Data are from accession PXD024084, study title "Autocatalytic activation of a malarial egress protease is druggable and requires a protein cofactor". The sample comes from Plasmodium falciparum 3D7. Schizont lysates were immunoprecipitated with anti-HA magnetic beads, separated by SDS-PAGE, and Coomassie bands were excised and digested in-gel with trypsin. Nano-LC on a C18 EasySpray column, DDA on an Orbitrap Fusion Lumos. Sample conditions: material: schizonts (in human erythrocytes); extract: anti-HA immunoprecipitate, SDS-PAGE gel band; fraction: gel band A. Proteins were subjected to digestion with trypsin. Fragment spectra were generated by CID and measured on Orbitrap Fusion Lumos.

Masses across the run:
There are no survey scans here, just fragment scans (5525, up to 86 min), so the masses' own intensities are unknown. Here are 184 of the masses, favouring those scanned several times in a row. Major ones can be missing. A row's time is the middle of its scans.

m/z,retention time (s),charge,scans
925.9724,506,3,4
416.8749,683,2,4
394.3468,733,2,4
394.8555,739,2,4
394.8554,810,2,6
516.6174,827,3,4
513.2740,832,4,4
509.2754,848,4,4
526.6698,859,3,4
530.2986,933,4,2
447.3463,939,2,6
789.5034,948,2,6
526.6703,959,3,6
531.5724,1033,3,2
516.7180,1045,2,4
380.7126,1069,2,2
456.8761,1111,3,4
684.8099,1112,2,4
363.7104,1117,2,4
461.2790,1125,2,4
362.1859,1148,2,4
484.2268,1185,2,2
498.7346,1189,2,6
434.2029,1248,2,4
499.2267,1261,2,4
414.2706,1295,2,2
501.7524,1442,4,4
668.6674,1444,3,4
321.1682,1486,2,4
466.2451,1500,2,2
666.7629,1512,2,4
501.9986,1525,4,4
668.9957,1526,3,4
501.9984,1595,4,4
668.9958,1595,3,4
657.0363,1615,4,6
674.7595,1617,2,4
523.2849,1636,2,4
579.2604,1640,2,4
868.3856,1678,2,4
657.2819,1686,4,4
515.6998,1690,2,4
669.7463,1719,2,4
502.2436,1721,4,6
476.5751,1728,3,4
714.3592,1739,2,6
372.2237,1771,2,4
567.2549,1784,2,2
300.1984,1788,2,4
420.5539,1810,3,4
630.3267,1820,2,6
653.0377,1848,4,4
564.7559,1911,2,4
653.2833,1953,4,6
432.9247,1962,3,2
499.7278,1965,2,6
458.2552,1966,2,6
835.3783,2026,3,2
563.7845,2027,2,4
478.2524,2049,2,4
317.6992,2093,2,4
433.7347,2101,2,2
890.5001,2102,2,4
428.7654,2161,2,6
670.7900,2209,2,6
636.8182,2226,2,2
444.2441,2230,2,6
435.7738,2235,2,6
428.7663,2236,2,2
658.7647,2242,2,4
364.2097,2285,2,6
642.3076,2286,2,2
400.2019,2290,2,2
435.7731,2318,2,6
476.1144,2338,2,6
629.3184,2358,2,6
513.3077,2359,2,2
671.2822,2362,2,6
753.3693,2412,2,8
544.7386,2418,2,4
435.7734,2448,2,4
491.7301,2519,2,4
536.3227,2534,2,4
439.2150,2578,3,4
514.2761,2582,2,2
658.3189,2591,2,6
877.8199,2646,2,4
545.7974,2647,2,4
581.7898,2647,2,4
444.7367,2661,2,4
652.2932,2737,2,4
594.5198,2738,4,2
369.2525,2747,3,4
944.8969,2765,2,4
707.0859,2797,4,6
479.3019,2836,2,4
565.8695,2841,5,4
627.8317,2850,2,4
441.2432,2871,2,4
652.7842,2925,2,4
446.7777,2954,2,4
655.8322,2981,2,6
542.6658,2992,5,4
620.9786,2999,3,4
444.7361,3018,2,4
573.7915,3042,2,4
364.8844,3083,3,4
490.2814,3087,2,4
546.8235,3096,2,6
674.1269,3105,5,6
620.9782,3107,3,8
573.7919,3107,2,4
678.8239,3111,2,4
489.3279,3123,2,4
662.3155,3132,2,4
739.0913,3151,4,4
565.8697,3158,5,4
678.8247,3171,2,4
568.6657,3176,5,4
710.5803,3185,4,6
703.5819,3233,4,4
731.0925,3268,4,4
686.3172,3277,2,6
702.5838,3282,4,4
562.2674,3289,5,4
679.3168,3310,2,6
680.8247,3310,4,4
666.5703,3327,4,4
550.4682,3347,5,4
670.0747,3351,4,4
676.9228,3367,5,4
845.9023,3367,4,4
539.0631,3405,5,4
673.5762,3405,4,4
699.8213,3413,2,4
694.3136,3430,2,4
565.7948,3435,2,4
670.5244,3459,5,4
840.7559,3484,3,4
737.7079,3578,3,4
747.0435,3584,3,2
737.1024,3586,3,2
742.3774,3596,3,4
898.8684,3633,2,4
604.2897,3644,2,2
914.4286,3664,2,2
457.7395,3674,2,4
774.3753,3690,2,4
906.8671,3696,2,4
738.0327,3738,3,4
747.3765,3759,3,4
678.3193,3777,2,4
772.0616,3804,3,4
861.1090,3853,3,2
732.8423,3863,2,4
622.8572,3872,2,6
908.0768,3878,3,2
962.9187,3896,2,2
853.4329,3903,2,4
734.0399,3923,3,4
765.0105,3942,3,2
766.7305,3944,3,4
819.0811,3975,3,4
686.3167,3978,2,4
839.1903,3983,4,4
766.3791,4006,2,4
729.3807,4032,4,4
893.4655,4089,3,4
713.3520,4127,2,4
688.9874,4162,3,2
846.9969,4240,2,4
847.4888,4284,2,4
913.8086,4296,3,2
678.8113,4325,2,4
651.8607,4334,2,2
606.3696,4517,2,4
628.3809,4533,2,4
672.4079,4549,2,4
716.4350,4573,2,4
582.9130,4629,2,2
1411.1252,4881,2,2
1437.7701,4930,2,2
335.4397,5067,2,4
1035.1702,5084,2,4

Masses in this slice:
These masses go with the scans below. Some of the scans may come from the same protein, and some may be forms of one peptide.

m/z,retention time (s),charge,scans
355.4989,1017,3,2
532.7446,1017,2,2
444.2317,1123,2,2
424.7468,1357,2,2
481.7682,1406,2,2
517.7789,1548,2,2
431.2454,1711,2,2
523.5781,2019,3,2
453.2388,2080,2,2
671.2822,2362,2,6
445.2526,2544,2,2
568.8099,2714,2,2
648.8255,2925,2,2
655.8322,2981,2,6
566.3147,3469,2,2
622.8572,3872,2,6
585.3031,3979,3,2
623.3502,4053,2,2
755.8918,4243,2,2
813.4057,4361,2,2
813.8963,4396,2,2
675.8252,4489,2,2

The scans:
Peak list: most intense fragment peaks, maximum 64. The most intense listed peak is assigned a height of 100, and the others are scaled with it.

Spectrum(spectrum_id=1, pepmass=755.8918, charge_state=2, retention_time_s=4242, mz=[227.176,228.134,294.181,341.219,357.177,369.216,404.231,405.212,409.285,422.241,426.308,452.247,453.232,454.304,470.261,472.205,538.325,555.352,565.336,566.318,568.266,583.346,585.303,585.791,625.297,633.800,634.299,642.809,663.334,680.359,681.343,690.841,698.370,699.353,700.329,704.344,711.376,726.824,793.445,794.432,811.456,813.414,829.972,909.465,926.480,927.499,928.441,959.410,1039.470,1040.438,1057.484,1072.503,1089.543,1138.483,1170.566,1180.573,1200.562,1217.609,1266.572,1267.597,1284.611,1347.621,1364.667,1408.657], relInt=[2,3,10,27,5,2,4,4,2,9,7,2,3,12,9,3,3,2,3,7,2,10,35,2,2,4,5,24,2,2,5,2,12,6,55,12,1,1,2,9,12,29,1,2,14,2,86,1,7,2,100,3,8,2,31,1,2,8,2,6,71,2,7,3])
Top candidate: LINLEDLDYQFK (confidence 99%)
Protein: Serine-repeat antigen protein 6 (SERA6, Q9TY96)
Marked peaks: b2+ at 227.176, internal-IN at 228.134, y2+ at 294.181, b3+ at 341.219, internal-NLE at 357.177, y3-H2O+ at 404.231, y3-NH3+ at 405.212, y3+ at 422.241, a4+ at 426.308, b4+ at 454.304, internal-INLE at 470.261, internal-NLED at 472.205, a5+ at 555.352, b5-H2O+ at 565.336, b5-NH3+ at 566.318, b5+ at 583.346, y4+ at 585.303, y9++ at 585.791, y10-H2O++ at 633.800, y10-NH3++ at 634.299, y10++ at 642.809, b6-H2O+ at 680.359, b6-NH3+ at 681.343, y11-NH3++ at 690.841, b6+ at 698.370, y11++ at 699.353, y5+ at 700.329, b7-H2O+ at 793.445, b7-NH3+ at 794.432, b7+ at 811.456, y6+ at 813.414, b8-NH3+ at 909.465, b8+ at 926.480, y7+ at 928.441, y8-H2O+ at 1039.470, y8+ at 1057.484, b9+ at 1089.543, y9+ at 1170.566, b10+ at 1217.609, y10+ at 1284.611, b11+ at 1364.667

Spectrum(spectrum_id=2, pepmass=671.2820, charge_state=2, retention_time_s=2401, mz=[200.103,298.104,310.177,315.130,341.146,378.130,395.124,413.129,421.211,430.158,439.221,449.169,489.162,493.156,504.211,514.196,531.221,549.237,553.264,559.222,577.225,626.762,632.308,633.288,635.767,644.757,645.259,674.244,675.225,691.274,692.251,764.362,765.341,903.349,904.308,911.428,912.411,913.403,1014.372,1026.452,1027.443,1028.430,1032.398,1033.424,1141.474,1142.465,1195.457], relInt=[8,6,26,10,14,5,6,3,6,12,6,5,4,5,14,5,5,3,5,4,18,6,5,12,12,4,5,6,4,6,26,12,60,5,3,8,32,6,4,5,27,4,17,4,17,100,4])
Top candidate: AQDDFN(+0.98)PNEYK (confidence 95%)
Protein: Serine-repeat antigen protein 6 (SERA6, Q9TY96)
Marked peaks: b2+ at 200.103, b3-NH3+ at 298.104, y2+ at 310.177, b3+ at 315.130, internal-PNE at 341.146, internal-DDF at 378.130, b4-NH3+ at 413.129, y3-H2O+ at 421.211, b4+ at 430.158, y3+ at 439.221, internal-DDFN(+0.98) at 493.156, internal-PNEY at 504.211, y4+ at 553.264, b5-H2O+ at 559.222, b5+ at 577.225, y10-H2O++ at 626.762, y5-H2O+ at 632.308, y5-NH3+ at 633.288, y10++ at 635.767, b6-H2O+ at 674.244, b6-NH3+ at 675.225, b6+ at 692.251, y6+ at 765.341, b8+ at 903.349, y7+ at 912.411, b9-H2O+ at 1014.372, y8+ at 1027.443, b9+ at 1032.398, y9+ at 1142.465, b10+ at 1195.457

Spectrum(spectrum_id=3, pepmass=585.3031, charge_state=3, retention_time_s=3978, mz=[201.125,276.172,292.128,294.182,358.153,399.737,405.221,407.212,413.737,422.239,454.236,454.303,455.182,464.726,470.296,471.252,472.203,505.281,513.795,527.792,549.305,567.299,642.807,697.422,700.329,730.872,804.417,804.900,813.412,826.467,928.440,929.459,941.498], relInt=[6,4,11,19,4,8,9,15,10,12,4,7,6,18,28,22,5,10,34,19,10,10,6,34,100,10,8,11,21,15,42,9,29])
Compared with scan 1, the neutral mass is about 243.12 Da heavier. Shared peaks include that scan's y2+, y3+, y5+, y6+, y7+ and y10++. Shifted by that mass: scan 1's b2+ to 470.296 (b4+ here), b4+ to 697.422 (b6+ here), b5+ to 826.467 (b7+ here), b6+ to 941.498 (b8+ here).
Top candidate: KDLINLEDLDYQFK (confidence 99%)
Protein: Serine-repeat antigen protein 6 (SERA6, Q9TY96)
Marked peaks: y2-H2O+ at 276.172, internal-YQ at 292.128, y2+ at 294.182, y6++ at 407.212, b7++ at 413.737, y3+ at 422.239, internal-LINL at 454.303, y7++ at 464.726, b4+ at 470.296, b8++ at 471.252, internal-NLED at 472.203, b9++ at 527.792, y10++ at 642.807, b6+ at 697.422, y5+ at 700.329, b12++ at 730.872, y13-NH3++ at 804.900, y6+ at 813.412, b7+ at 826.467, y7+ at 928.440, b8+ at 941.498

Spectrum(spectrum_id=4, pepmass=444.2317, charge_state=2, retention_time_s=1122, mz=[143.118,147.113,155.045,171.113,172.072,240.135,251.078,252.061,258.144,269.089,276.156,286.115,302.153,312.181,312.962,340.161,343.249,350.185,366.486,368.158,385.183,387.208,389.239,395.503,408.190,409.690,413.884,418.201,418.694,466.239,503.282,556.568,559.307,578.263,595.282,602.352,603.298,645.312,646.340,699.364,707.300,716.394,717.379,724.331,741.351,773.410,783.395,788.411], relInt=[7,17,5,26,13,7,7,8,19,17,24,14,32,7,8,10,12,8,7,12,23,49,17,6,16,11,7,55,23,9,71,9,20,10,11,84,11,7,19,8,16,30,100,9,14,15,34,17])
Top candidate: NGNVNIEK (confidence 99%)
Protein: Serine-repeat antigen protein 6 (SERA6, Q9TY96)
Marked peaks: y1+ at 147.113, b2-NH3+ at 155.045, b2+ at 172.072, y2-H2O+ at 258.144, b3-NH3+ at 269.089, y2+ at 276.156, b3+ at 286.115, y6-NH3++ at 350.185, b4-NH3+ at 368.158, b4+ at 385.183, y7++ at 387.208, y3+ at 389.239, y4+ at 503.282, b6-NH3+ at 595.282, y5+ at 602.352, y6-NH3+ at 699.364, y6+ at 716.394, b7-NH3+ at 724.331, b7+ at 741.351, y7+ at 773.410

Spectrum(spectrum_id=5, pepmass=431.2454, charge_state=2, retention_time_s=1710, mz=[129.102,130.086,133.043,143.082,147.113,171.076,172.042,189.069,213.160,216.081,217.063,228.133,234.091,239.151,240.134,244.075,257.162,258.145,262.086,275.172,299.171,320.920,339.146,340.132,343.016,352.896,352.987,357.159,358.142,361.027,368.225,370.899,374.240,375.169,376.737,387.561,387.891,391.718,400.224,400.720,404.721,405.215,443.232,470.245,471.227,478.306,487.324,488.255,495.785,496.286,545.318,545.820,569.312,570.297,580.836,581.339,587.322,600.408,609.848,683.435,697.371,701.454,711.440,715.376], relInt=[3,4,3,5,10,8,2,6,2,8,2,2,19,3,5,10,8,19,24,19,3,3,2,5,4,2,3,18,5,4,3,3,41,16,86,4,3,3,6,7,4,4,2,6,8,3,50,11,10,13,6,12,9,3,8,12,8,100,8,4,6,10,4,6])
Top candidate: C(+57.02)TLLVQK (confidence 99%)
Protein: Serine-repeat antigen protein 6 (SERA6, Q9TY96)
Marked peaks: y1-H2O+ at 129.102, y1-NH3+ at 130.086, a1+ at 133.043, y1+ at 147.113, internal-LV at 213.160, internal-VQ at 228.133, a2+ at 234.091, b2-H2O+ at 244.075, y2-H2O+ at 257.162, y2-NH3+ at 258.145, b2+ at 262.086, y2+ at 275.172, b3-H2O+ at 357.159, y3+ at 374.240, b3+ at 375.169, b4-H2O+ at 470.245, y4+ at 487.324, b4+ at 488.255, b5-H2O+ at 569.312, b5+ at 587.322, y5+ at 600.408, b6-H2O+ at 697.371, y6+ at 701.454, b6+ at 715.376

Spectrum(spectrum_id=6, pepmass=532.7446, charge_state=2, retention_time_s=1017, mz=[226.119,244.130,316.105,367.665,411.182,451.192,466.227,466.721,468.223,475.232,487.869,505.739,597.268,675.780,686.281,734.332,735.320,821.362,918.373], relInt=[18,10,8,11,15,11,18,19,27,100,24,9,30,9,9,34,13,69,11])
Top candidate: DKSHEC(+71.04)FK (confidence 70%)
Protein: Serine-repeat antigen protein 6 (SERA6, Q9TY96), if the peptide is right
Marked peaks: b2-H2O+ at 226.119, b2+ at 244.130, y5++ at 367.665, y6++ at 411.182, b4-NH3+ at 451.192, y7-H2O++ at 466.227, y7-NH3++ at 466.721, b4+ at 468.223, y7++ at 475.232, b5+ at 597.268, y5+ at 734.332, y6+ at 821.362, b7+ at 918.373

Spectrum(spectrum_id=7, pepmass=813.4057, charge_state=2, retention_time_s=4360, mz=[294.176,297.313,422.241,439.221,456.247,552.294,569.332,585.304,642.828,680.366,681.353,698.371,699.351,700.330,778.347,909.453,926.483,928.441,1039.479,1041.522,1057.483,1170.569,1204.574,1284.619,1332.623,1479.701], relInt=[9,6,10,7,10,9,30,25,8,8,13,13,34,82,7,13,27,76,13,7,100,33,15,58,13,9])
Against scan 1, this peptide measures about 115.03 Da heavier. The peaks in common include that scan's y3+, y4+, y5+, y7+, y8+, y9+, y10+ and y11++. Shifted by that mass: that scan's b3+ to 456.247 (b4+ here), b4+ to 569.332 (b5+ here), b5+ to 698.371 (b6+ here), b7+ to 926.483 (b8+ here), b9+ to 1204.574 (b10+ here).
Top candidate: DLINLEDLDYQFK (confidence 99%)
Protein: Serine-repeat antigen protein 6 (SERA6, Q9TY96)
Marked peaks: y3+ at 422.241, b4-NH3+ at 439.221, b4+ at 456.247, b5+ at 569.332, y4+ at 585.304, b6-H2O+ at 680.366, b6+ at 698.371, y11++ at 699.351, y5+ at 700.330, b8-NH3+ at 909.453, b8+ at 926.483, y7+ at 928.441, y8-H2O+ at 1039.479, y8+ at 1057.483, y9+ at 1170.569, b10+ at 1204.574, y10+ at 1284.619, b11+ at 1332.623, b12+ at 1479.701

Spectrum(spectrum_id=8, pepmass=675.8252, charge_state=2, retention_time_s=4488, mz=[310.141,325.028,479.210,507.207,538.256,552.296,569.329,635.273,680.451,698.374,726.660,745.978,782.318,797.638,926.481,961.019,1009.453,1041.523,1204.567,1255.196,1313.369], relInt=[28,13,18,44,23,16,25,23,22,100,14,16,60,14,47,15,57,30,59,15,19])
Relative to scan 7, this peptide measures about 275.16 Da lighter. The peaks in common include that scan's b5+, b6+, b8+ and b10+. Moved by the same mass: scan 7's y4+ to 310.141 (y2+ here), y8+ to 782.318 (y6+ here), y10+ to 1009.453 (y8+ here).
Top candidate: DLINLEDLDYQ (confidence 99%)
Protein: Serine-repeat antigen protein 6 (SERA6, Q9TY96)
Marked peaks: y2+ at 310.141, internal-DLDY at 507.207, y4+ at 538.256, b5-NH3+ at 552.296, b5+ at 569.329, y5-H2O+ at 635.273, b6+ at 698.374, y6+ at 782.318, b8+ at 926.481, y8+ at 1009.453, b9+ at 1041.523, b10+ at 1204.567

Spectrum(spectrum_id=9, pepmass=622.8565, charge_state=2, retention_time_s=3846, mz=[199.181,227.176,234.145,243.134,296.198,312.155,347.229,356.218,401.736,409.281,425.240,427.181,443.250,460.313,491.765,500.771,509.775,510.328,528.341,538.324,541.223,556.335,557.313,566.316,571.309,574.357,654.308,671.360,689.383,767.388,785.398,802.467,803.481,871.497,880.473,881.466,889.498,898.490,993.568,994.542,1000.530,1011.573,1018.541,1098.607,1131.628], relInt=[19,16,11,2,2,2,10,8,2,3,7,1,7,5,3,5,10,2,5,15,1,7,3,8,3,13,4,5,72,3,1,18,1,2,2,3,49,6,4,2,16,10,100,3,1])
Top candidate: LIESIDNILSK (confidence 99%)
Protein: Serine-repeat antigen protein 6 (SERA6, Q9TY96)
Marked peaks: a2+ at 199.181, b2+ at 227.176, y2+ at 234.145, internal-IE at 243.134, y3+ at 347.229, b3+ at 356.218, y7++ at 401.736, b4-H2O+ at 425.240, b4+ at 443.250, y4+ at 460.313, y9-H2O++ at 500.771, y9++ at 509.775, a5+ at 528.341, b5-H2O+ at 538.324, b5+ at 556.335, y10-H2O++ at 557.313, y10++ at 566.316, y5+ at 574.357, b6+ at 671.360, y6+ at 689.383, b7-H2O+ at 767.388, b7+ at 785.398, y7+ at 802.467, y8-H2O+ at 871.497, b8-H2O+ at 880.473, b8-NH3+ at 881.466, y8+ at 889.498, b8+ at 898.490, b9-H2O+ at 993.568, b9-NH3+ at 994.542, y9-H2O+ at 1000.530, b9+ at 1011.573, y9+ at 1018.541, b10+ at 1098.607, y10+ at 1131.628

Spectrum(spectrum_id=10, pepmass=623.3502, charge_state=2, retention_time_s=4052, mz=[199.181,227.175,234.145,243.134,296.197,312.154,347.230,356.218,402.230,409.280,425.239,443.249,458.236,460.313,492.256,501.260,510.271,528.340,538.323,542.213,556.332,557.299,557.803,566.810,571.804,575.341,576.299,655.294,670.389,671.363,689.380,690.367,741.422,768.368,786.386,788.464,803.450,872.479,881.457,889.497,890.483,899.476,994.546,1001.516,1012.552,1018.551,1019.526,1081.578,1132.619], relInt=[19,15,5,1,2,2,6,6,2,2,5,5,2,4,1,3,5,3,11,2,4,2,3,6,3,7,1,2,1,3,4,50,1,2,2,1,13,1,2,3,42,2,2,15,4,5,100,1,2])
Compared with scan 9, this peptide measures about 0.99 Da heavier. The peaks in common include that scan's b2+, b3+, b4+, b5+, b6+, y2+, y3+ and y4+. Moved by the same mass: that scan's b7+ to 786.386, b8+ to 899.476, b9+ to 1012.552, y5+ to 575.341, y6+ to 690.367.
Top candidate: LIESIDN(+0.98)ILSK (confidence 99%)
Protein: Serine-repeat antigen protein 6 (SERA6, Q9TY96)
Marked peaks: a2+ at 199.181, b2+ at 227.175, y2+ at 234.145, internal-IE at 243.134, y3+ at 347.230, b3+ at 356.218, y7++ at 402.230, b4-H2O+ at 425.239, b4+ at 443.249, y4+ at 460.313, y9-H2O++ at 501.260, y9++ at 510.271, a5+ at 528.340, b5-H2O+ at 538.323, b5+ at 556.332, y10-H2O++ at 557.803, y10++ at 566.810, y5+ at 575.341, b6+ at 671.363, y6+ at 690.367, b7-H2O+ at 768.368, b7+ at 786.386, y7+ at 803.450, y8-H2O+ at 872.479, b8-H2O+ at 881.457, y8+ at 890.483, b8+ at 899.476, b9-H2O+ at 994.546, y9-H2O+ at 1001.516, b9+ at 1012.552, y9+ at 1019.526, b10-H2O+ at 1081.578, y10+ at 1132.619

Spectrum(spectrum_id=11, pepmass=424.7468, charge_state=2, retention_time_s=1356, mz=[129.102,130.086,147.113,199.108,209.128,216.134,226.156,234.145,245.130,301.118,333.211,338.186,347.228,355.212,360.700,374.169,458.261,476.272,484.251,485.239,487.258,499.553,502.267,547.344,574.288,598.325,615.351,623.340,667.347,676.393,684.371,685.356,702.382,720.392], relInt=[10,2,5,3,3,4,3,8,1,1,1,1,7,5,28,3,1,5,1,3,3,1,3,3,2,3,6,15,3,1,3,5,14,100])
Top candidate: KPFEISK (confidence 99%)
Protein: Serine-repeat antigen protein 6 (SERA6, Q9TY96)
Marked peaks: y1-H2O+ at 129.102, y1-NH3+ at 130.086, y1+ at 147.113, b2-NH3+ at 209.128, y2-H2O+ at 216.134, b2+ at 226.156, y2+ at 234.145, internal-PF at 245.130, y3+ at 347.228, b3-H2O+ at 355.212, y6++ at 360.700, internal-PFE at 374.169, y4-H2O+ at 458.261, y4+ at 476.272, b4-H2O+ at 484.251, b4-NH3+ at 485.239, internal-PFEI at 487.258, b4+ at 502.267, internal-PFEIS at 574.288, b5-NH3+ at 598.325, b5+ at 615.351, y5+ at 623.340, b6-H2O+ at 684.371, b6-NH3+ at 685.356, b6+ at 702.382, y6+ at 720.392

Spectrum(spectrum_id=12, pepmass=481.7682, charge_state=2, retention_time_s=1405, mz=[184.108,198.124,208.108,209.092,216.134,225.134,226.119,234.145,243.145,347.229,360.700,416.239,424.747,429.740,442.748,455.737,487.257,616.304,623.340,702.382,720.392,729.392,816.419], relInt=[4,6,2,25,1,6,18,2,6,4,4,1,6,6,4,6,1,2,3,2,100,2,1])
Against scan 11, this peptide measures about 114.04 Da heavier. Recurring here: that scan's y2+, y3+, y5+, y6+ and y6++. Shifted by that mass: scan 11's b4+ to 616.304 (b5+ here), b5+ to 729.392 (b6+ here), b6+ to 816.419 (b7+ here).
Top candidate: NKPFEISK (confidence 99%)
Protein: Serine-repeat antigen protein 6 (SERA6, Q9TY96)
Marked peaks: y2-H2O+ at 216.134, b2-H2O+ at 225.134, b2-NH3+ at 226.119, y2+ at 234.145, b2+ at 243.145, y3+ at 347.229, y6++ at 360.700, y7-NH3++ at 416.239, y7++ at 424.747, internal-PFEI at 487.257, b5+ at 616.304, y5+ at 623.340, y6-H2O+ at 702.382, y6+ at 720.392, b6+ at 729.392, b7+ at 816.419

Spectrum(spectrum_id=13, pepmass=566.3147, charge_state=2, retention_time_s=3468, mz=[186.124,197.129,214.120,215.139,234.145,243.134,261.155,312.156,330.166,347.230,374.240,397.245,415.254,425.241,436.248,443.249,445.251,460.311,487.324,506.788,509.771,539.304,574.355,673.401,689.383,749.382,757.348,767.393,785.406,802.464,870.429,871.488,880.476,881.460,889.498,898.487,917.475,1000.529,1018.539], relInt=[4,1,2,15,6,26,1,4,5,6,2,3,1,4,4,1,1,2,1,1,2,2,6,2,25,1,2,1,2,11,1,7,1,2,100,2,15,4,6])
Compared with scan 9, the neutral mass is about 113.08 Da lighter. The peaks in common include that scan's y3+, y4+, y5+, y6+, y7+, y8+, y9+ and y9++. Moved by the same mass: scan 9's b3+ to 243.134 (b2+ here), b4+ to 330.166 (b3+ here), b5+ to 443.249 (b4+ here), b8+ to 785.406 (b7+ here), b9+ to 898.487 (b8+ here).
Top candidate: IESIDNILSK (confidence 99%)
Protein: Serine-repeat antigen protein 6 (SERA6, Q9TY96)
Marked peaks: a2+ at 215.139, y2+ at 234.145, b2+ at 243.134, b3-H2O+ at 312.156, b3+ at 330.166, y3+ at 347.230, a4+ at 415.254, b4-H2O+ at 425.241, y8-H2O++ at 436.248, b4+ at 443.249, y8++ at 445.251, y4+ at 460.311, y9++ at 509.771, y5+ at 574.355, y6+ at 689.383, b7-H2O+ at 767.393, b7+ at 785.406, y7+ at 802.464, y8-H2O+ at 871.488, b8-H2O+ at 880.476, b8-NH3+ at 881.460, y8+ at 889.498, b8+ at 898.487, y9-H2O+ at 1000.529, y9+ at 1018.539

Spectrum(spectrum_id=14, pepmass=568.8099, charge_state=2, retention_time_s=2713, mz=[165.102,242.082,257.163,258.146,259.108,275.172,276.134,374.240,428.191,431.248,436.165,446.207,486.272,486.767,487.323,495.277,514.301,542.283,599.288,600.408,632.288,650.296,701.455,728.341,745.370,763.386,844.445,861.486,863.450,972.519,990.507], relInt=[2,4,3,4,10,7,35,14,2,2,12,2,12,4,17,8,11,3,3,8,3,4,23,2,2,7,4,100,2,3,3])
Compared with scan 5, the neutral mass is about 275.13 Da heavier. The peaks in common include scan 5's y2+, y3+, y4+, y5+ and y6+. Shifted by that mass: scan 5's b3+ to 650.296 (b5+ here), b4+ to 763.386 (b6+ here), b6+ to 990.507 (b8+ here).
Top candidate: FQC(+57.02)TLLVQK (confidence 99%)
Protein: Serine-repeat antigen protein 6 (SERA6, Q9TY96)
Marked peaks: y2-H2O+ at 257.163, y2-NH3+ at 258.146, b2-NH3+ at 259.108, y2+ at 275.172, b2+ at 276.134, y3+ at 374.240, y7++ at 431.248, b3+ at 436.165, y8-H2O++ at 486.272, y8-NH3++ at 486.767, y4+ at 487.323, y8++ at 495.277, y5+ at 600.408, b5-H2O+ at 632.288, b5+ at 650.296, y6+ at 701.455, b6-H2O+ at 745.370, b6+ at 763.386, b7-H2O+ at 844.445, y7+ at 861.486, y8-NH3+ at 972.519, b8+ at 990.507

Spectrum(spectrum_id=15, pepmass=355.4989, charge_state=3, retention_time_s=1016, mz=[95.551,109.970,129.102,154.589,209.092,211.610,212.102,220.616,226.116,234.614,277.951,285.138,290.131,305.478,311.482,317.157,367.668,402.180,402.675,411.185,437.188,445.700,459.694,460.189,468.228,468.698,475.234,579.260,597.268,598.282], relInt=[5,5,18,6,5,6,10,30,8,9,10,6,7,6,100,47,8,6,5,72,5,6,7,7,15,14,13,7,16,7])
Top candidate: DKSHEC(+71.04)FK (confidence 75%)
Protein: Serine-repeat antigen protein 6 (SERA6, Q9TY96), if the peptide is right
Marked peaks: y1-H2O+ at 129.102, b2-H2O+ at 226.116, b4++ at 234.614, b5-H2O++ at 290.131, y7+++ at 317.157, y5++ at 367.668, y6-H2O++ at 402.180, y6-NH3++ at 402.675, y6++ at 411.185, b7++ at 459.694, b4+ at 468.228, y7++ at 475.234, b5-H2O+ at 579.260, b5+ at 597.268

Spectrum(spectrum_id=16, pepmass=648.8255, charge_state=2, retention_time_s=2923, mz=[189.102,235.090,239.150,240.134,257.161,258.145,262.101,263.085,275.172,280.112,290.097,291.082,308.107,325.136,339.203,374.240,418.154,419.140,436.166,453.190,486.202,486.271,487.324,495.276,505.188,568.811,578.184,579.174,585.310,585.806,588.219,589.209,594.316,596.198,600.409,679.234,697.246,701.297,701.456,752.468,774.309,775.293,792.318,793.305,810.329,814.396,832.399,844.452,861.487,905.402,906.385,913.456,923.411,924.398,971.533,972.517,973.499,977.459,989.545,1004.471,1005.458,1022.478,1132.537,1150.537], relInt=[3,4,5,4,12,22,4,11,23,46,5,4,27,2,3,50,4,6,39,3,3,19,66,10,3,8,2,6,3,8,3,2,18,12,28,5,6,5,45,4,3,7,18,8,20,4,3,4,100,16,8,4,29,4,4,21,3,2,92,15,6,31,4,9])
Compared with scan 14, this peptide measures about 160.03 Da heavier. The peaks in common include scan 14's y2+, y3+, y4+, y5+, y6+, y7+ and y8++. Shifted by that mass: that scan's b2+ to 436.166 (b3+ here), b3+ to 596.198 (b4+ here), b5+ to 810.329 (b6+ here), b6+ to 923.411 (b7+ here), b8+ to 1150.537 (b9+ here).
Top candidate: C(+57.02)FQC(+57.02)TLLVQK (confidence 99%)
Protein: Serine-repeat antigen protein 6 (SERA6, Q9TY96)
Marked peaks: y2-H2O+ at 257.161, y2-NH3+ at 258.145, y2+ at 275.172, a2+ at 280.112, b2-H2O+ at 290.097, b2+ at 308.107, y3+ at 374.240, b3-H2O+ at 418.154, b3-NH3+ at 419.140, b3+ at 436.166, y8-H2O++ at 486.271, y4+ at 487.324, y8++ at 495.276, y9++ at 568.811, b4-H2O+ at 578.184, b4-NH3+ at 579.174, b4+ at 596.198, y5+ at 600.409, b5-H2O+ at 679.234, b5+ at 697.246, y6+ at 701.456, b6-H2O+ at 792.318, b6-NH3+ at 793.305, b6+ at 810.329, y7-NH3+ at 844.452, y7+ at 861.487, b7-H2O+ at 905.402, b7-NH3+ at 906.385, b7+ at 923.411, y8-H2O+ at 971.533, y8-NH3+ at 972.517, y8+ at 989.545, b8-H2O+ at 1004.471, b8-NH3+ at 1005.458, b8+ at 1022.478, b9-H2O+ at 1132.537, b9+ at 1150.537

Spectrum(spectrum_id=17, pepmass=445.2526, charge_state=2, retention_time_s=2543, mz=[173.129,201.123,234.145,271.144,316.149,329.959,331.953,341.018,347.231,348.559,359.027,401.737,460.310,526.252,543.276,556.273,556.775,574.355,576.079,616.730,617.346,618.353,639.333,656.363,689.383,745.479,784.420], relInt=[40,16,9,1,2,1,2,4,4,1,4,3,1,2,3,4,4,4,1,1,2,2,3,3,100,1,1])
Relative to scan 13, the neutral mass is about 242.12 Da lighter. The peaks in common include scan 13's y2+, y3+, y4+, y5+ and y6+. Shifted by that mass: scan 13's b4+ to 201.123 (b2+ here), b7+ to 543.276 (b5+ here), b8+ to 656.363 (b6+ here).
Top candidate: SIDNILSK (confidence 99%)
Protein: Serine-repeat antigen protein 6 (SERA6, Q9TY96)
Marked peaks: a2+ at 173.129, b2+ at 201.123, y2+ at 234.145, b3+ at 316.149, y3+ at 347.231, y7++ at 401.737, y4+ at 460.310, b5-NH3+ at 526.252, b5+ at 543.276, y5+ at 574.355, b6-NH3+ at 639.333, b6+ at 656.363, y6+ at 689.383

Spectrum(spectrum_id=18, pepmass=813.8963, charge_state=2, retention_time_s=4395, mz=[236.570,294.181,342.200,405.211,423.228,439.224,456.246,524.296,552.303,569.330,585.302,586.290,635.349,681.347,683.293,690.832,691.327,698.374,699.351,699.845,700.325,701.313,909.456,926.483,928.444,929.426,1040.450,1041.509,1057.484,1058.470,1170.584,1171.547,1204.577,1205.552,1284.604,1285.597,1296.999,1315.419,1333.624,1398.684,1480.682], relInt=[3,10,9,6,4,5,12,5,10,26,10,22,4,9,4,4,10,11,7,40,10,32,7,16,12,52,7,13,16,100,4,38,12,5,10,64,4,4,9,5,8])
Compared with scan 7, this peptide measures about 0.98 Da heavier. Recurring here: scan 7's b4+, b5+, b6+, b8+ and b10+. Moved by the same mass: scan 7's b11+ to 1333.624, b12+ to 1480.682, y3+ to 423.228, y4+ to 586.290, y5+ to 701.313.
Top candidate: DLINLEDLDYQ(+0.98)FK (confidence 95%)
Protein: Serine-repeat antigen protein 6 (SERA6, Q9TY96)
Marked peaks: y2+ at 294.181, b3+ at 342.200, y3-H2O+ at 405.211, y3+ at 423.228, b4-NH3+ at 439.224, b4+ at 456.246, b5-NH3+ at 552.303, b5+ at 569.330, y4+ at 586.290, b6-NH3+ at 681.347, y11-H2O++ at 690.832, y11-NH3++ at 691.327, b6+ at 698.374, y11++ at 699.845, y5+ at 701.313, b8-NH3+ at 909.456, b8+ at 926.483, y7+ at 929.426, y8-H2O+ at 1040.450, b9+ at 1041.509, y8+ at 1058.470, y9+ at 1171.547, b10+ at 1204.577, y10+ at 1285.597, b11+ at 1333.624, y11+ at 1398.684, b12+ at 1480.682

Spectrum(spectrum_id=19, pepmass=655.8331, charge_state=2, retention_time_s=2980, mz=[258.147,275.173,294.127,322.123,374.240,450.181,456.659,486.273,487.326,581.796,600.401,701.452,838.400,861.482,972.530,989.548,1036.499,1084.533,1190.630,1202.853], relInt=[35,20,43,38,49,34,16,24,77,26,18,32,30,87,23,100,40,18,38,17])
Against scan 16, this peptide measures about 14.02 Da heavier. Shared peaks include scan 16's y2+, y3+, y4+, y5+, y6+, y7+ and y8+. Shifted by that mass: scan 16's b2+ to 322.123, b3+ to 450.181, b8+ to 1036.499.
Top candidate: C(+71.04)FQC(+57.02)TLLVQK (confidence 75%)
Protein: Serine-repeat antigen protein 6 (SERA6, Q9TY96), if the peptide is right
Marked peaks: y2-NH3+ at 258.147, y2+ at 275.173, a2+ at 294.127, b2+ at 322.123, y3+ at 374.240, b3+ at 450.181, y8-H2O++ at 486.273, y4+ at 487.326, y5+ at 600.401, y6+ at 701.452, y7+ at 861.482, y8-NH3+ at 972.530, y8+ at 989.548, b8+ at 1036.499

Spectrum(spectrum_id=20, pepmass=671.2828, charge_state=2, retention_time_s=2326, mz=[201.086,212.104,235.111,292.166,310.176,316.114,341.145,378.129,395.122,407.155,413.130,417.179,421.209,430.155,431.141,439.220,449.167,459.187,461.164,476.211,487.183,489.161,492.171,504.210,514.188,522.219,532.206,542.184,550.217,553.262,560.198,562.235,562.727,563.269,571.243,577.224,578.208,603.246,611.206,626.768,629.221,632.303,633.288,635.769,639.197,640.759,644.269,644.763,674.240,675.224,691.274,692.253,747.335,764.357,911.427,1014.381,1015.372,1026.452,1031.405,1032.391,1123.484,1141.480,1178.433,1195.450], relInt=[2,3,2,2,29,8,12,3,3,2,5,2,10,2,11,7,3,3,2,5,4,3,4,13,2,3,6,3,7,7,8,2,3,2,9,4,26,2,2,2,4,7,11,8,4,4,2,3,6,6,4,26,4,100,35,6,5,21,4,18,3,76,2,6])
Same precursor as scan 2. A modification may sit on another residue here, which would move the fragments between the two sites. Shared peaks include scan 2's b6+, b9+, b10+, y2+, y3+, y4+ and y10++.
Top candidate: AQ(+0.98)DDFNPNEYK (confidence 98%)
Protein: Serine-repeat antigen protein 6 (SERA6, Q9TY96)
Marked peaks: b2+ at 201.086, internal-NP at 212.104, y2-H2O+ at 292.166, y2+ at 310.176, b3+ at 316.114, internal-PNE at 341.145, internal-DDF at 378.129, internal-NEY at 407.155, b4-H2O+ at 413.130, y3-H2O+ at 421.209, b4+ at 431.141, y3+ at 439.220, internal-DDFN at 492.171, internal-PNEY at 504.210, a5+ at 550.217, y4+ at 553.262, b5-H2O+ at 560.198, y9-H2O++ at 562.235, y9-NH3++ at 562.727, y9++ at 571.243, b5+ at 578.208, y5-H2O+ at 632.303, y5-NH3+ at 633.288, y10++ at 635.769, b6-H2O+ at 674.240, b6-NH3+ at 675.224, b6+ at 692.253, y6-NH3+ at 747.335, y6+ at 764.357, y7+ at 911.427, b9-H2O+ at 1014.381, b9-NH3+ at 1015.372, y8+ at 1026.452, b9+ at 1032.391, y9+ at 1141.480, b10-NH3+ at 1178.433, b10+ at 1195.450

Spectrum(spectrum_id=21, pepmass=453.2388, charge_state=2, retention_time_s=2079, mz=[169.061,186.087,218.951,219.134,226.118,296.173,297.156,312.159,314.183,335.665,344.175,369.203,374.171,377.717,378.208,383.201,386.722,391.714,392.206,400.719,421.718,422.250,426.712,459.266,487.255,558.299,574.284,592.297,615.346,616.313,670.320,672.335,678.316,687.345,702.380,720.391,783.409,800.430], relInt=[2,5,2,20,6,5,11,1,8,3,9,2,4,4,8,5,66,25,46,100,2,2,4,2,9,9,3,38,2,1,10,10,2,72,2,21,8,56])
Top candidate: ANKPFEIS (confidence 98%)
Protein: Serine-repeat antigen protein 6 (SERA6, Q9TY96)
Marked peaks: b2-NH3+ at 169.061, b2+ at 186.087, y2+ at 219.134, b3-H2O+ at 296.173, b3-NH3+ at 297.156, b3+ at 314.183, b6-NH3++ at 335.665, b6++ at 344.175, internal-PFE at 374.171, b7-H2O++ at 391.714, b7-NH3++ at 392.206, b7++ at 400.719, internal-PFEI at 487.255, b5+ at 558.299, y5-H2O+ at 574.284, y5+ at 592.297, b6-NH3+ at 670.320, b6+ at 687.345, y6-H2O+ at 702.380, y6+ at 720.391, b7-NH3+ at 783.409, b7+ at 800.430

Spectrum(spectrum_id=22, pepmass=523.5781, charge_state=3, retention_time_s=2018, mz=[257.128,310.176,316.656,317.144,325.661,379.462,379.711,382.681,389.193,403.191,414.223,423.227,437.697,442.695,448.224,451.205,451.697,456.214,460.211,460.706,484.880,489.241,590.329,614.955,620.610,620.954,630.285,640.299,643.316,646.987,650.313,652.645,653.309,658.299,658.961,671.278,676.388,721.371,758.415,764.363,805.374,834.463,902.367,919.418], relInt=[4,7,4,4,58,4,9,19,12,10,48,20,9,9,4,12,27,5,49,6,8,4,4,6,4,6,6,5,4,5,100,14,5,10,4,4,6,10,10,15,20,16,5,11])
Against scan 20, this peptide measures about 227.16 Da heavier. The peaks in common include that scan's y2+ and y6+. Moved by the same mass: that scan's b4+ to 658.299 (b6+ here), b5+ to 805.374 (b7+ here), b6+ to 919.418 (b8+ here).
Top candidate: VKAQ(+0.98)DDFNPNEYK (confidence 75%)
Protein: Serine-repeat antigen protein 6 (SERA6, Q9TY96), if the peptide is right
Marked peaks: y2+ at 310.176, y5-H2O++ at 316.656, y5-NH3++ at 317.144, y5++ at 325.661, y6++ at 382.681, b7++ at 403.191, b8-H2O++ at 451.205, b8-NH3++ at 451.697, y7++ at 456.214, b8++ at 460.211, b11++ at 630.285, b6-H2O+ at 640.299, y5+ at 650.313, b6+ at 658.299, y11++ at 671.278, y6+ at 764.363, b7+ at 805.374, b8+ at 919.418

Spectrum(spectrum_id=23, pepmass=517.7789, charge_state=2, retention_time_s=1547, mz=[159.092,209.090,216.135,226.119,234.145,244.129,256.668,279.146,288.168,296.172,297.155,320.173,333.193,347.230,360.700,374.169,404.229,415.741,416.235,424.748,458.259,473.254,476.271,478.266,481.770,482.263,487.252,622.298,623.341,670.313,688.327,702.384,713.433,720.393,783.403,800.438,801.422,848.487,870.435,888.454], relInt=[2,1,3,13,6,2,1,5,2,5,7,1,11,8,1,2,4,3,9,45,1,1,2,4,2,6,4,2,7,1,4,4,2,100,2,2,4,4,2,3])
Relative to scan 12, this peptide measures about 72.02 Da heavier. Recurring here: that scan's y2+, y3+, y5+, y6+, y6++ and y7++. Shifted by that mass: scan 12's b5+ to 688.327 (b6+ here), b6+ to 801.422 (b7+ here), b7+ to 888.454 (b8+ here).
Top candidate: AN(+0.98)KPFEISK (confidence 99%)
Protein: Serine-repeat antigen protein 6 (SERA6, Q9TY96)
Marked peaks: y2-H2O+ at 216.135, y2+ at 234.145, internal-N(+0.98)K at 244.129, b3-H2O+ at 297.155, y3+ at 347.230, y6++ at 360.700, internal-PFE at 374.169, y7-H2O++ at 415.741, y7-NH3++ at 416.235, y7++ at 424.748, y4-H2O+ at 458.259, y8-H2O++ at 473.254, y4+ at 476.271, y8++ at 482.263, internal-PFEI at 487.252, y5+ at 623.341, b6-H2O+ at 670.313, b6+ at 688.327, y6-H2O+ at 702.384, y6+ at 720.393, b7-H2O+ at 783.403, b7+ at 801.422, y7+ at 848.487, b8-H2O+ at 870.435, b8+ at 888.454

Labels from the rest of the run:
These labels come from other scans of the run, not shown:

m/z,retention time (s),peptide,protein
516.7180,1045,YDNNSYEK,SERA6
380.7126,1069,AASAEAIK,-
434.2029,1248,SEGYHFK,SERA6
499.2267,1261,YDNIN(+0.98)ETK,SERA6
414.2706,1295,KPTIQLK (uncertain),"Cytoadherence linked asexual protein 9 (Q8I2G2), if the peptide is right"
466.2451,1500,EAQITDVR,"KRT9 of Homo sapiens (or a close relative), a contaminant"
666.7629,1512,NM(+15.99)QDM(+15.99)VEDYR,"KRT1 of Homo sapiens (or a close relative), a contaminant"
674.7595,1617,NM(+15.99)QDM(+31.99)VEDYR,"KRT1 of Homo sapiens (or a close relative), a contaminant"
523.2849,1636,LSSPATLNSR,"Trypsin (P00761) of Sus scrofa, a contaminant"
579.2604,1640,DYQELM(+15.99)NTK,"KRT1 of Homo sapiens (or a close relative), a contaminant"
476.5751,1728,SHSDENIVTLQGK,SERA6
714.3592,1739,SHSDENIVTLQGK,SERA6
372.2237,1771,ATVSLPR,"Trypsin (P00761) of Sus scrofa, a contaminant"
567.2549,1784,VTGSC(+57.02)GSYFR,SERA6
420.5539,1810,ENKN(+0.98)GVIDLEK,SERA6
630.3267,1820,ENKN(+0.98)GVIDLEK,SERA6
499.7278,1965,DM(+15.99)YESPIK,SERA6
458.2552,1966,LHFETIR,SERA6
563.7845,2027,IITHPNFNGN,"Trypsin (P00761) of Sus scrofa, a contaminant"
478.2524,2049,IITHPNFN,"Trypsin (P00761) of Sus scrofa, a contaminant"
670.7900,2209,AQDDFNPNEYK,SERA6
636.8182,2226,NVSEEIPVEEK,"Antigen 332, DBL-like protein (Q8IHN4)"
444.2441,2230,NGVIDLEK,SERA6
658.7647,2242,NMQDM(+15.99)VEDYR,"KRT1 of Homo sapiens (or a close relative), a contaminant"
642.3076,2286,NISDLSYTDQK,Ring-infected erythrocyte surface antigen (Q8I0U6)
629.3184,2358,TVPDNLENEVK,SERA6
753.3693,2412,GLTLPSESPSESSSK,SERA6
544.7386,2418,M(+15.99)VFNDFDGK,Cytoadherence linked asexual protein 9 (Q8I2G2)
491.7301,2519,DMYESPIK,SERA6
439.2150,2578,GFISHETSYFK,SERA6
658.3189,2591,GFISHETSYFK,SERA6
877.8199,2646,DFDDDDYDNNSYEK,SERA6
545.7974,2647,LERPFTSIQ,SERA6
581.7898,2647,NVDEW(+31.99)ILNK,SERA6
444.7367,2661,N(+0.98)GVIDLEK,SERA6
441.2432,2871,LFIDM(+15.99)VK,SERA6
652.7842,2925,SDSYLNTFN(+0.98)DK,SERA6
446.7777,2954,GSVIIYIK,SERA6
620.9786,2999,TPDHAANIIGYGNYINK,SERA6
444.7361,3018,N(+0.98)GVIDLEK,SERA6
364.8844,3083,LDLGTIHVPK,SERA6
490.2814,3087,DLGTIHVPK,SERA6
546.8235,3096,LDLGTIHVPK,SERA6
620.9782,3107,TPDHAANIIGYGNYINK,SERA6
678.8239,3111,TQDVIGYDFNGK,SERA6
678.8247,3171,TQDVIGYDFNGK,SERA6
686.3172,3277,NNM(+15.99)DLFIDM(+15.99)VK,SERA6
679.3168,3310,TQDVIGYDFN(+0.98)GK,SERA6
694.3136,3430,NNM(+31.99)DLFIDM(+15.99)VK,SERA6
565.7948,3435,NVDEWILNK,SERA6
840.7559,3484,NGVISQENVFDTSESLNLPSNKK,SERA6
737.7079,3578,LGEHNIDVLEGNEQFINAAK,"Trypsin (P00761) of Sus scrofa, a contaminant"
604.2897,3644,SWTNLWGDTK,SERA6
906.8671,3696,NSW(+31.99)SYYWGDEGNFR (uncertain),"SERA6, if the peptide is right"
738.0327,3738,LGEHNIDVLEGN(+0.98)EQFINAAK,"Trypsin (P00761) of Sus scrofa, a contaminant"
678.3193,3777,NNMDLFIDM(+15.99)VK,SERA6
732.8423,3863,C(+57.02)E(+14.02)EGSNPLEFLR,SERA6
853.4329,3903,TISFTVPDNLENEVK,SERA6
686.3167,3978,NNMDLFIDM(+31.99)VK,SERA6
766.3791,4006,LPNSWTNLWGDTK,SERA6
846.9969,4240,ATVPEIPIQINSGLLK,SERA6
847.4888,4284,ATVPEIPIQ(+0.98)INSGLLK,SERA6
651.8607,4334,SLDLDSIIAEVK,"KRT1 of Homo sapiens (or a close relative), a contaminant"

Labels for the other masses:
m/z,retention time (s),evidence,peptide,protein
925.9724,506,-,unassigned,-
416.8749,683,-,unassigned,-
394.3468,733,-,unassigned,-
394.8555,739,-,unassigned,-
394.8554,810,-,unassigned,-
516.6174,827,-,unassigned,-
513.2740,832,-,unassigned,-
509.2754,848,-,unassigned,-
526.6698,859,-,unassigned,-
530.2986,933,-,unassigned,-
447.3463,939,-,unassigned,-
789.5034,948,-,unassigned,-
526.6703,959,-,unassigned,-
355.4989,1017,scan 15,DKSHEC(+71.04)FK (uncertain),"SERA6, if the peptide is right"
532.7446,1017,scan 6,DKSHEC(+71.04)FK (uncertain),"SERA6, if the peptide is right"
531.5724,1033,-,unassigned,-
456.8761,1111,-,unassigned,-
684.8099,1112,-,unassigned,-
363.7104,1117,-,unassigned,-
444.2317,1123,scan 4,NGNVNIEK,SERA6
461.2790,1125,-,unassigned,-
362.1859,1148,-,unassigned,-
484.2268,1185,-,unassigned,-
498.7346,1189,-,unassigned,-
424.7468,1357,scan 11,KPFEISK,SERA6
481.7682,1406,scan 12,NKPFEISK,SERA6
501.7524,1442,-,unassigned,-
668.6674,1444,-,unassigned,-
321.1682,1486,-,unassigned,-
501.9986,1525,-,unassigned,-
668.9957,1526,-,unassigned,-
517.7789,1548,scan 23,AN(+0.98)KPFEISK,SERA6
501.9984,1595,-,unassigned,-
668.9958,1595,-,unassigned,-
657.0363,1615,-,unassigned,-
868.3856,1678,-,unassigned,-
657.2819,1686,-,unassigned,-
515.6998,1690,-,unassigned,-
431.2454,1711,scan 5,C(+57.02)TLLVQK,SERA6
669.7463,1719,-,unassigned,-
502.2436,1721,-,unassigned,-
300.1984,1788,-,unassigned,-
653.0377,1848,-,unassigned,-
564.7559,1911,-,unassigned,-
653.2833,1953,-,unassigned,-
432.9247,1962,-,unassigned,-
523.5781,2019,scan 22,VKAQ(+0.98)DDFNPNEYK (uncertain),"SERA6, if the peptide is right"
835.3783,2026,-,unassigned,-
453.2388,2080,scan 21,ANKPFEIS,SERA6
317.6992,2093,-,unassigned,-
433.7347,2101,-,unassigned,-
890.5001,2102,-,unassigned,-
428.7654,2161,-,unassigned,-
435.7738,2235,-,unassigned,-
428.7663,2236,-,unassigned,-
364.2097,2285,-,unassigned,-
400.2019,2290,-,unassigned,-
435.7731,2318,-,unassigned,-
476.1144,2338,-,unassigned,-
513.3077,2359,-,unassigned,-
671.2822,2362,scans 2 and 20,AQ(+0.98)DDFNPNEYK,SERA6
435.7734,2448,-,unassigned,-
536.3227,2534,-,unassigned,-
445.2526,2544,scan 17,SIDNILSK,SERA6
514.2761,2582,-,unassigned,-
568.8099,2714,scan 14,FQC(+57.02)TLLVQK,SERA6
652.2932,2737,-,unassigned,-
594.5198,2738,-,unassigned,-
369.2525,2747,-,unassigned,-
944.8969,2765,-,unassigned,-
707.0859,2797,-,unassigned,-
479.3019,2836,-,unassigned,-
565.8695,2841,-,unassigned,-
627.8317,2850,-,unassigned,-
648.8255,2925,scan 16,C(+57.02)FQC(+57.02)TLLVQK,SERA6
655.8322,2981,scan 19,C(+71.04)FQC(+57.02)TLLVQK (uncertain),"SERA6, if the peptide is right"
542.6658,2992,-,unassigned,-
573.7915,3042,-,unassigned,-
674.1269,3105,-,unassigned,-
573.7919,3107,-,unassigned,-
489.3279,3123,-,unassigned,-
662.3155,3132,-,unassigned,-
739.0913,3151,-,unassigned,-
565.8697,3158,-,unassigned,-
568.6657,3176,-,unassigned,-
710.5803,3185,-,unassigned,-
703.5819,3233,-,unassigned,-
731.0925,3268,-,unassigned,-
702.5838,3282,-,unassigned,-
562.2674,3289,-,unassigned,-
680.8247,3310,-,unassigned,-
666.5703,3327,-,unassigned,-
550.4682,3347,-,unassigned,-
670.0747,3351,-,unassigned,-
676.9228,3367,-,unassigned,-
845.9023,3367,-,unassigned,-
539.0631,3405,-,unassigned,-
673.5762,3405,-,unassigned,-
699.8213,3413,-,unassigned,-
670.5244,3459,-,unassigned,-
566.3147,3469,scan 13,IESIDNILSK,SERA6
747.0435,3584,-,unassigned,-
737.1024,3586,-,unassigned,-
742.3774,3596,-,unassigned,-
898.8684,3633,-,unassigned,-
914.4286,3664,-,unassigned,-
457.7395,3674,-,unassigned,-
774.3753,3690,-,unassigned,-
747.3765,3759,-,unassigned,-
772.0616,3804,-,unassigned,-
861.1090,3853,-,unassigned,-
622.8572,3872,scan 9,LIESIDNILSK,SERA6
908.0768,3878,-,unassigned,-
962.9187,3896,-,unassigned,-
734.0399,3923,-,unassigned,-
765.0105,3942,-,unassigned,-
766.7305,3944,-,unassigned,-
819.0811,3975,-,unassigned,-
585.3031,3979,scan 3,KDLINLEDLDYQFK,SERA6
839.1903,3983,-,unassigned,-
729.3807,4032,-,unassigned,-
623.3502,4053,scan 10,LIESIDN(+0.98)ILSK,SERA6
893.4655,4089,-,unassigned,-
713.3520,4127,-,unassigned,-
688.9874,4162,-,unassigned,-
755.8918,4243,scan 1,LINLEDLDYQFK,SERA6
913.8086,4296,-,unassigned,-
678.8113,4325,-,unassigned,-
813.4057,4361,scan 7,DLINLEDLDYQFK,SERA6
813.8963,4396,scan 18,DLINLEDLDYQ(+0.98)FK,SERA6
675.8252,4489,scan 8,DLINLEDLDYQ,SERA6
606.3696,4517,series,"likely an ethoxylated polymer, one of a series with steps of C2H4O",-
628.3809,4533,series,"likely an ethoxylated polymer, one of a series with steps of C2H4O",-
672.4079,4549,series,"likely an ethoxylated polymer, one of a series with steps of C2H4O",-
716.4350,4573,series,"likely an ethoxylated polymer, one of a series with steps of C2H4O",-
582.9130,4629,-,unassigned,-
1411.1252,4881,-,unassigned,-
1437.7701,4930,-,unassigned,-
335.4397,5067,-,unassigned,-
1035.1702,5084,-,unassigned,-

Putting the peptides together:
- Scans 1, 2, 3, 4, 5, 7, 8, 9, 10, 11, 12, 13, 14, 16, 17, 18, 20, 21 and 23: 16 peptides of Serine-repeat antigen protein 6 (SERA6, Q9TY96). These scans cover residues 326-343, 369-390 and 395-416 of its 1031 residues. Scans 6, 15, 19 and 22 may belong here too.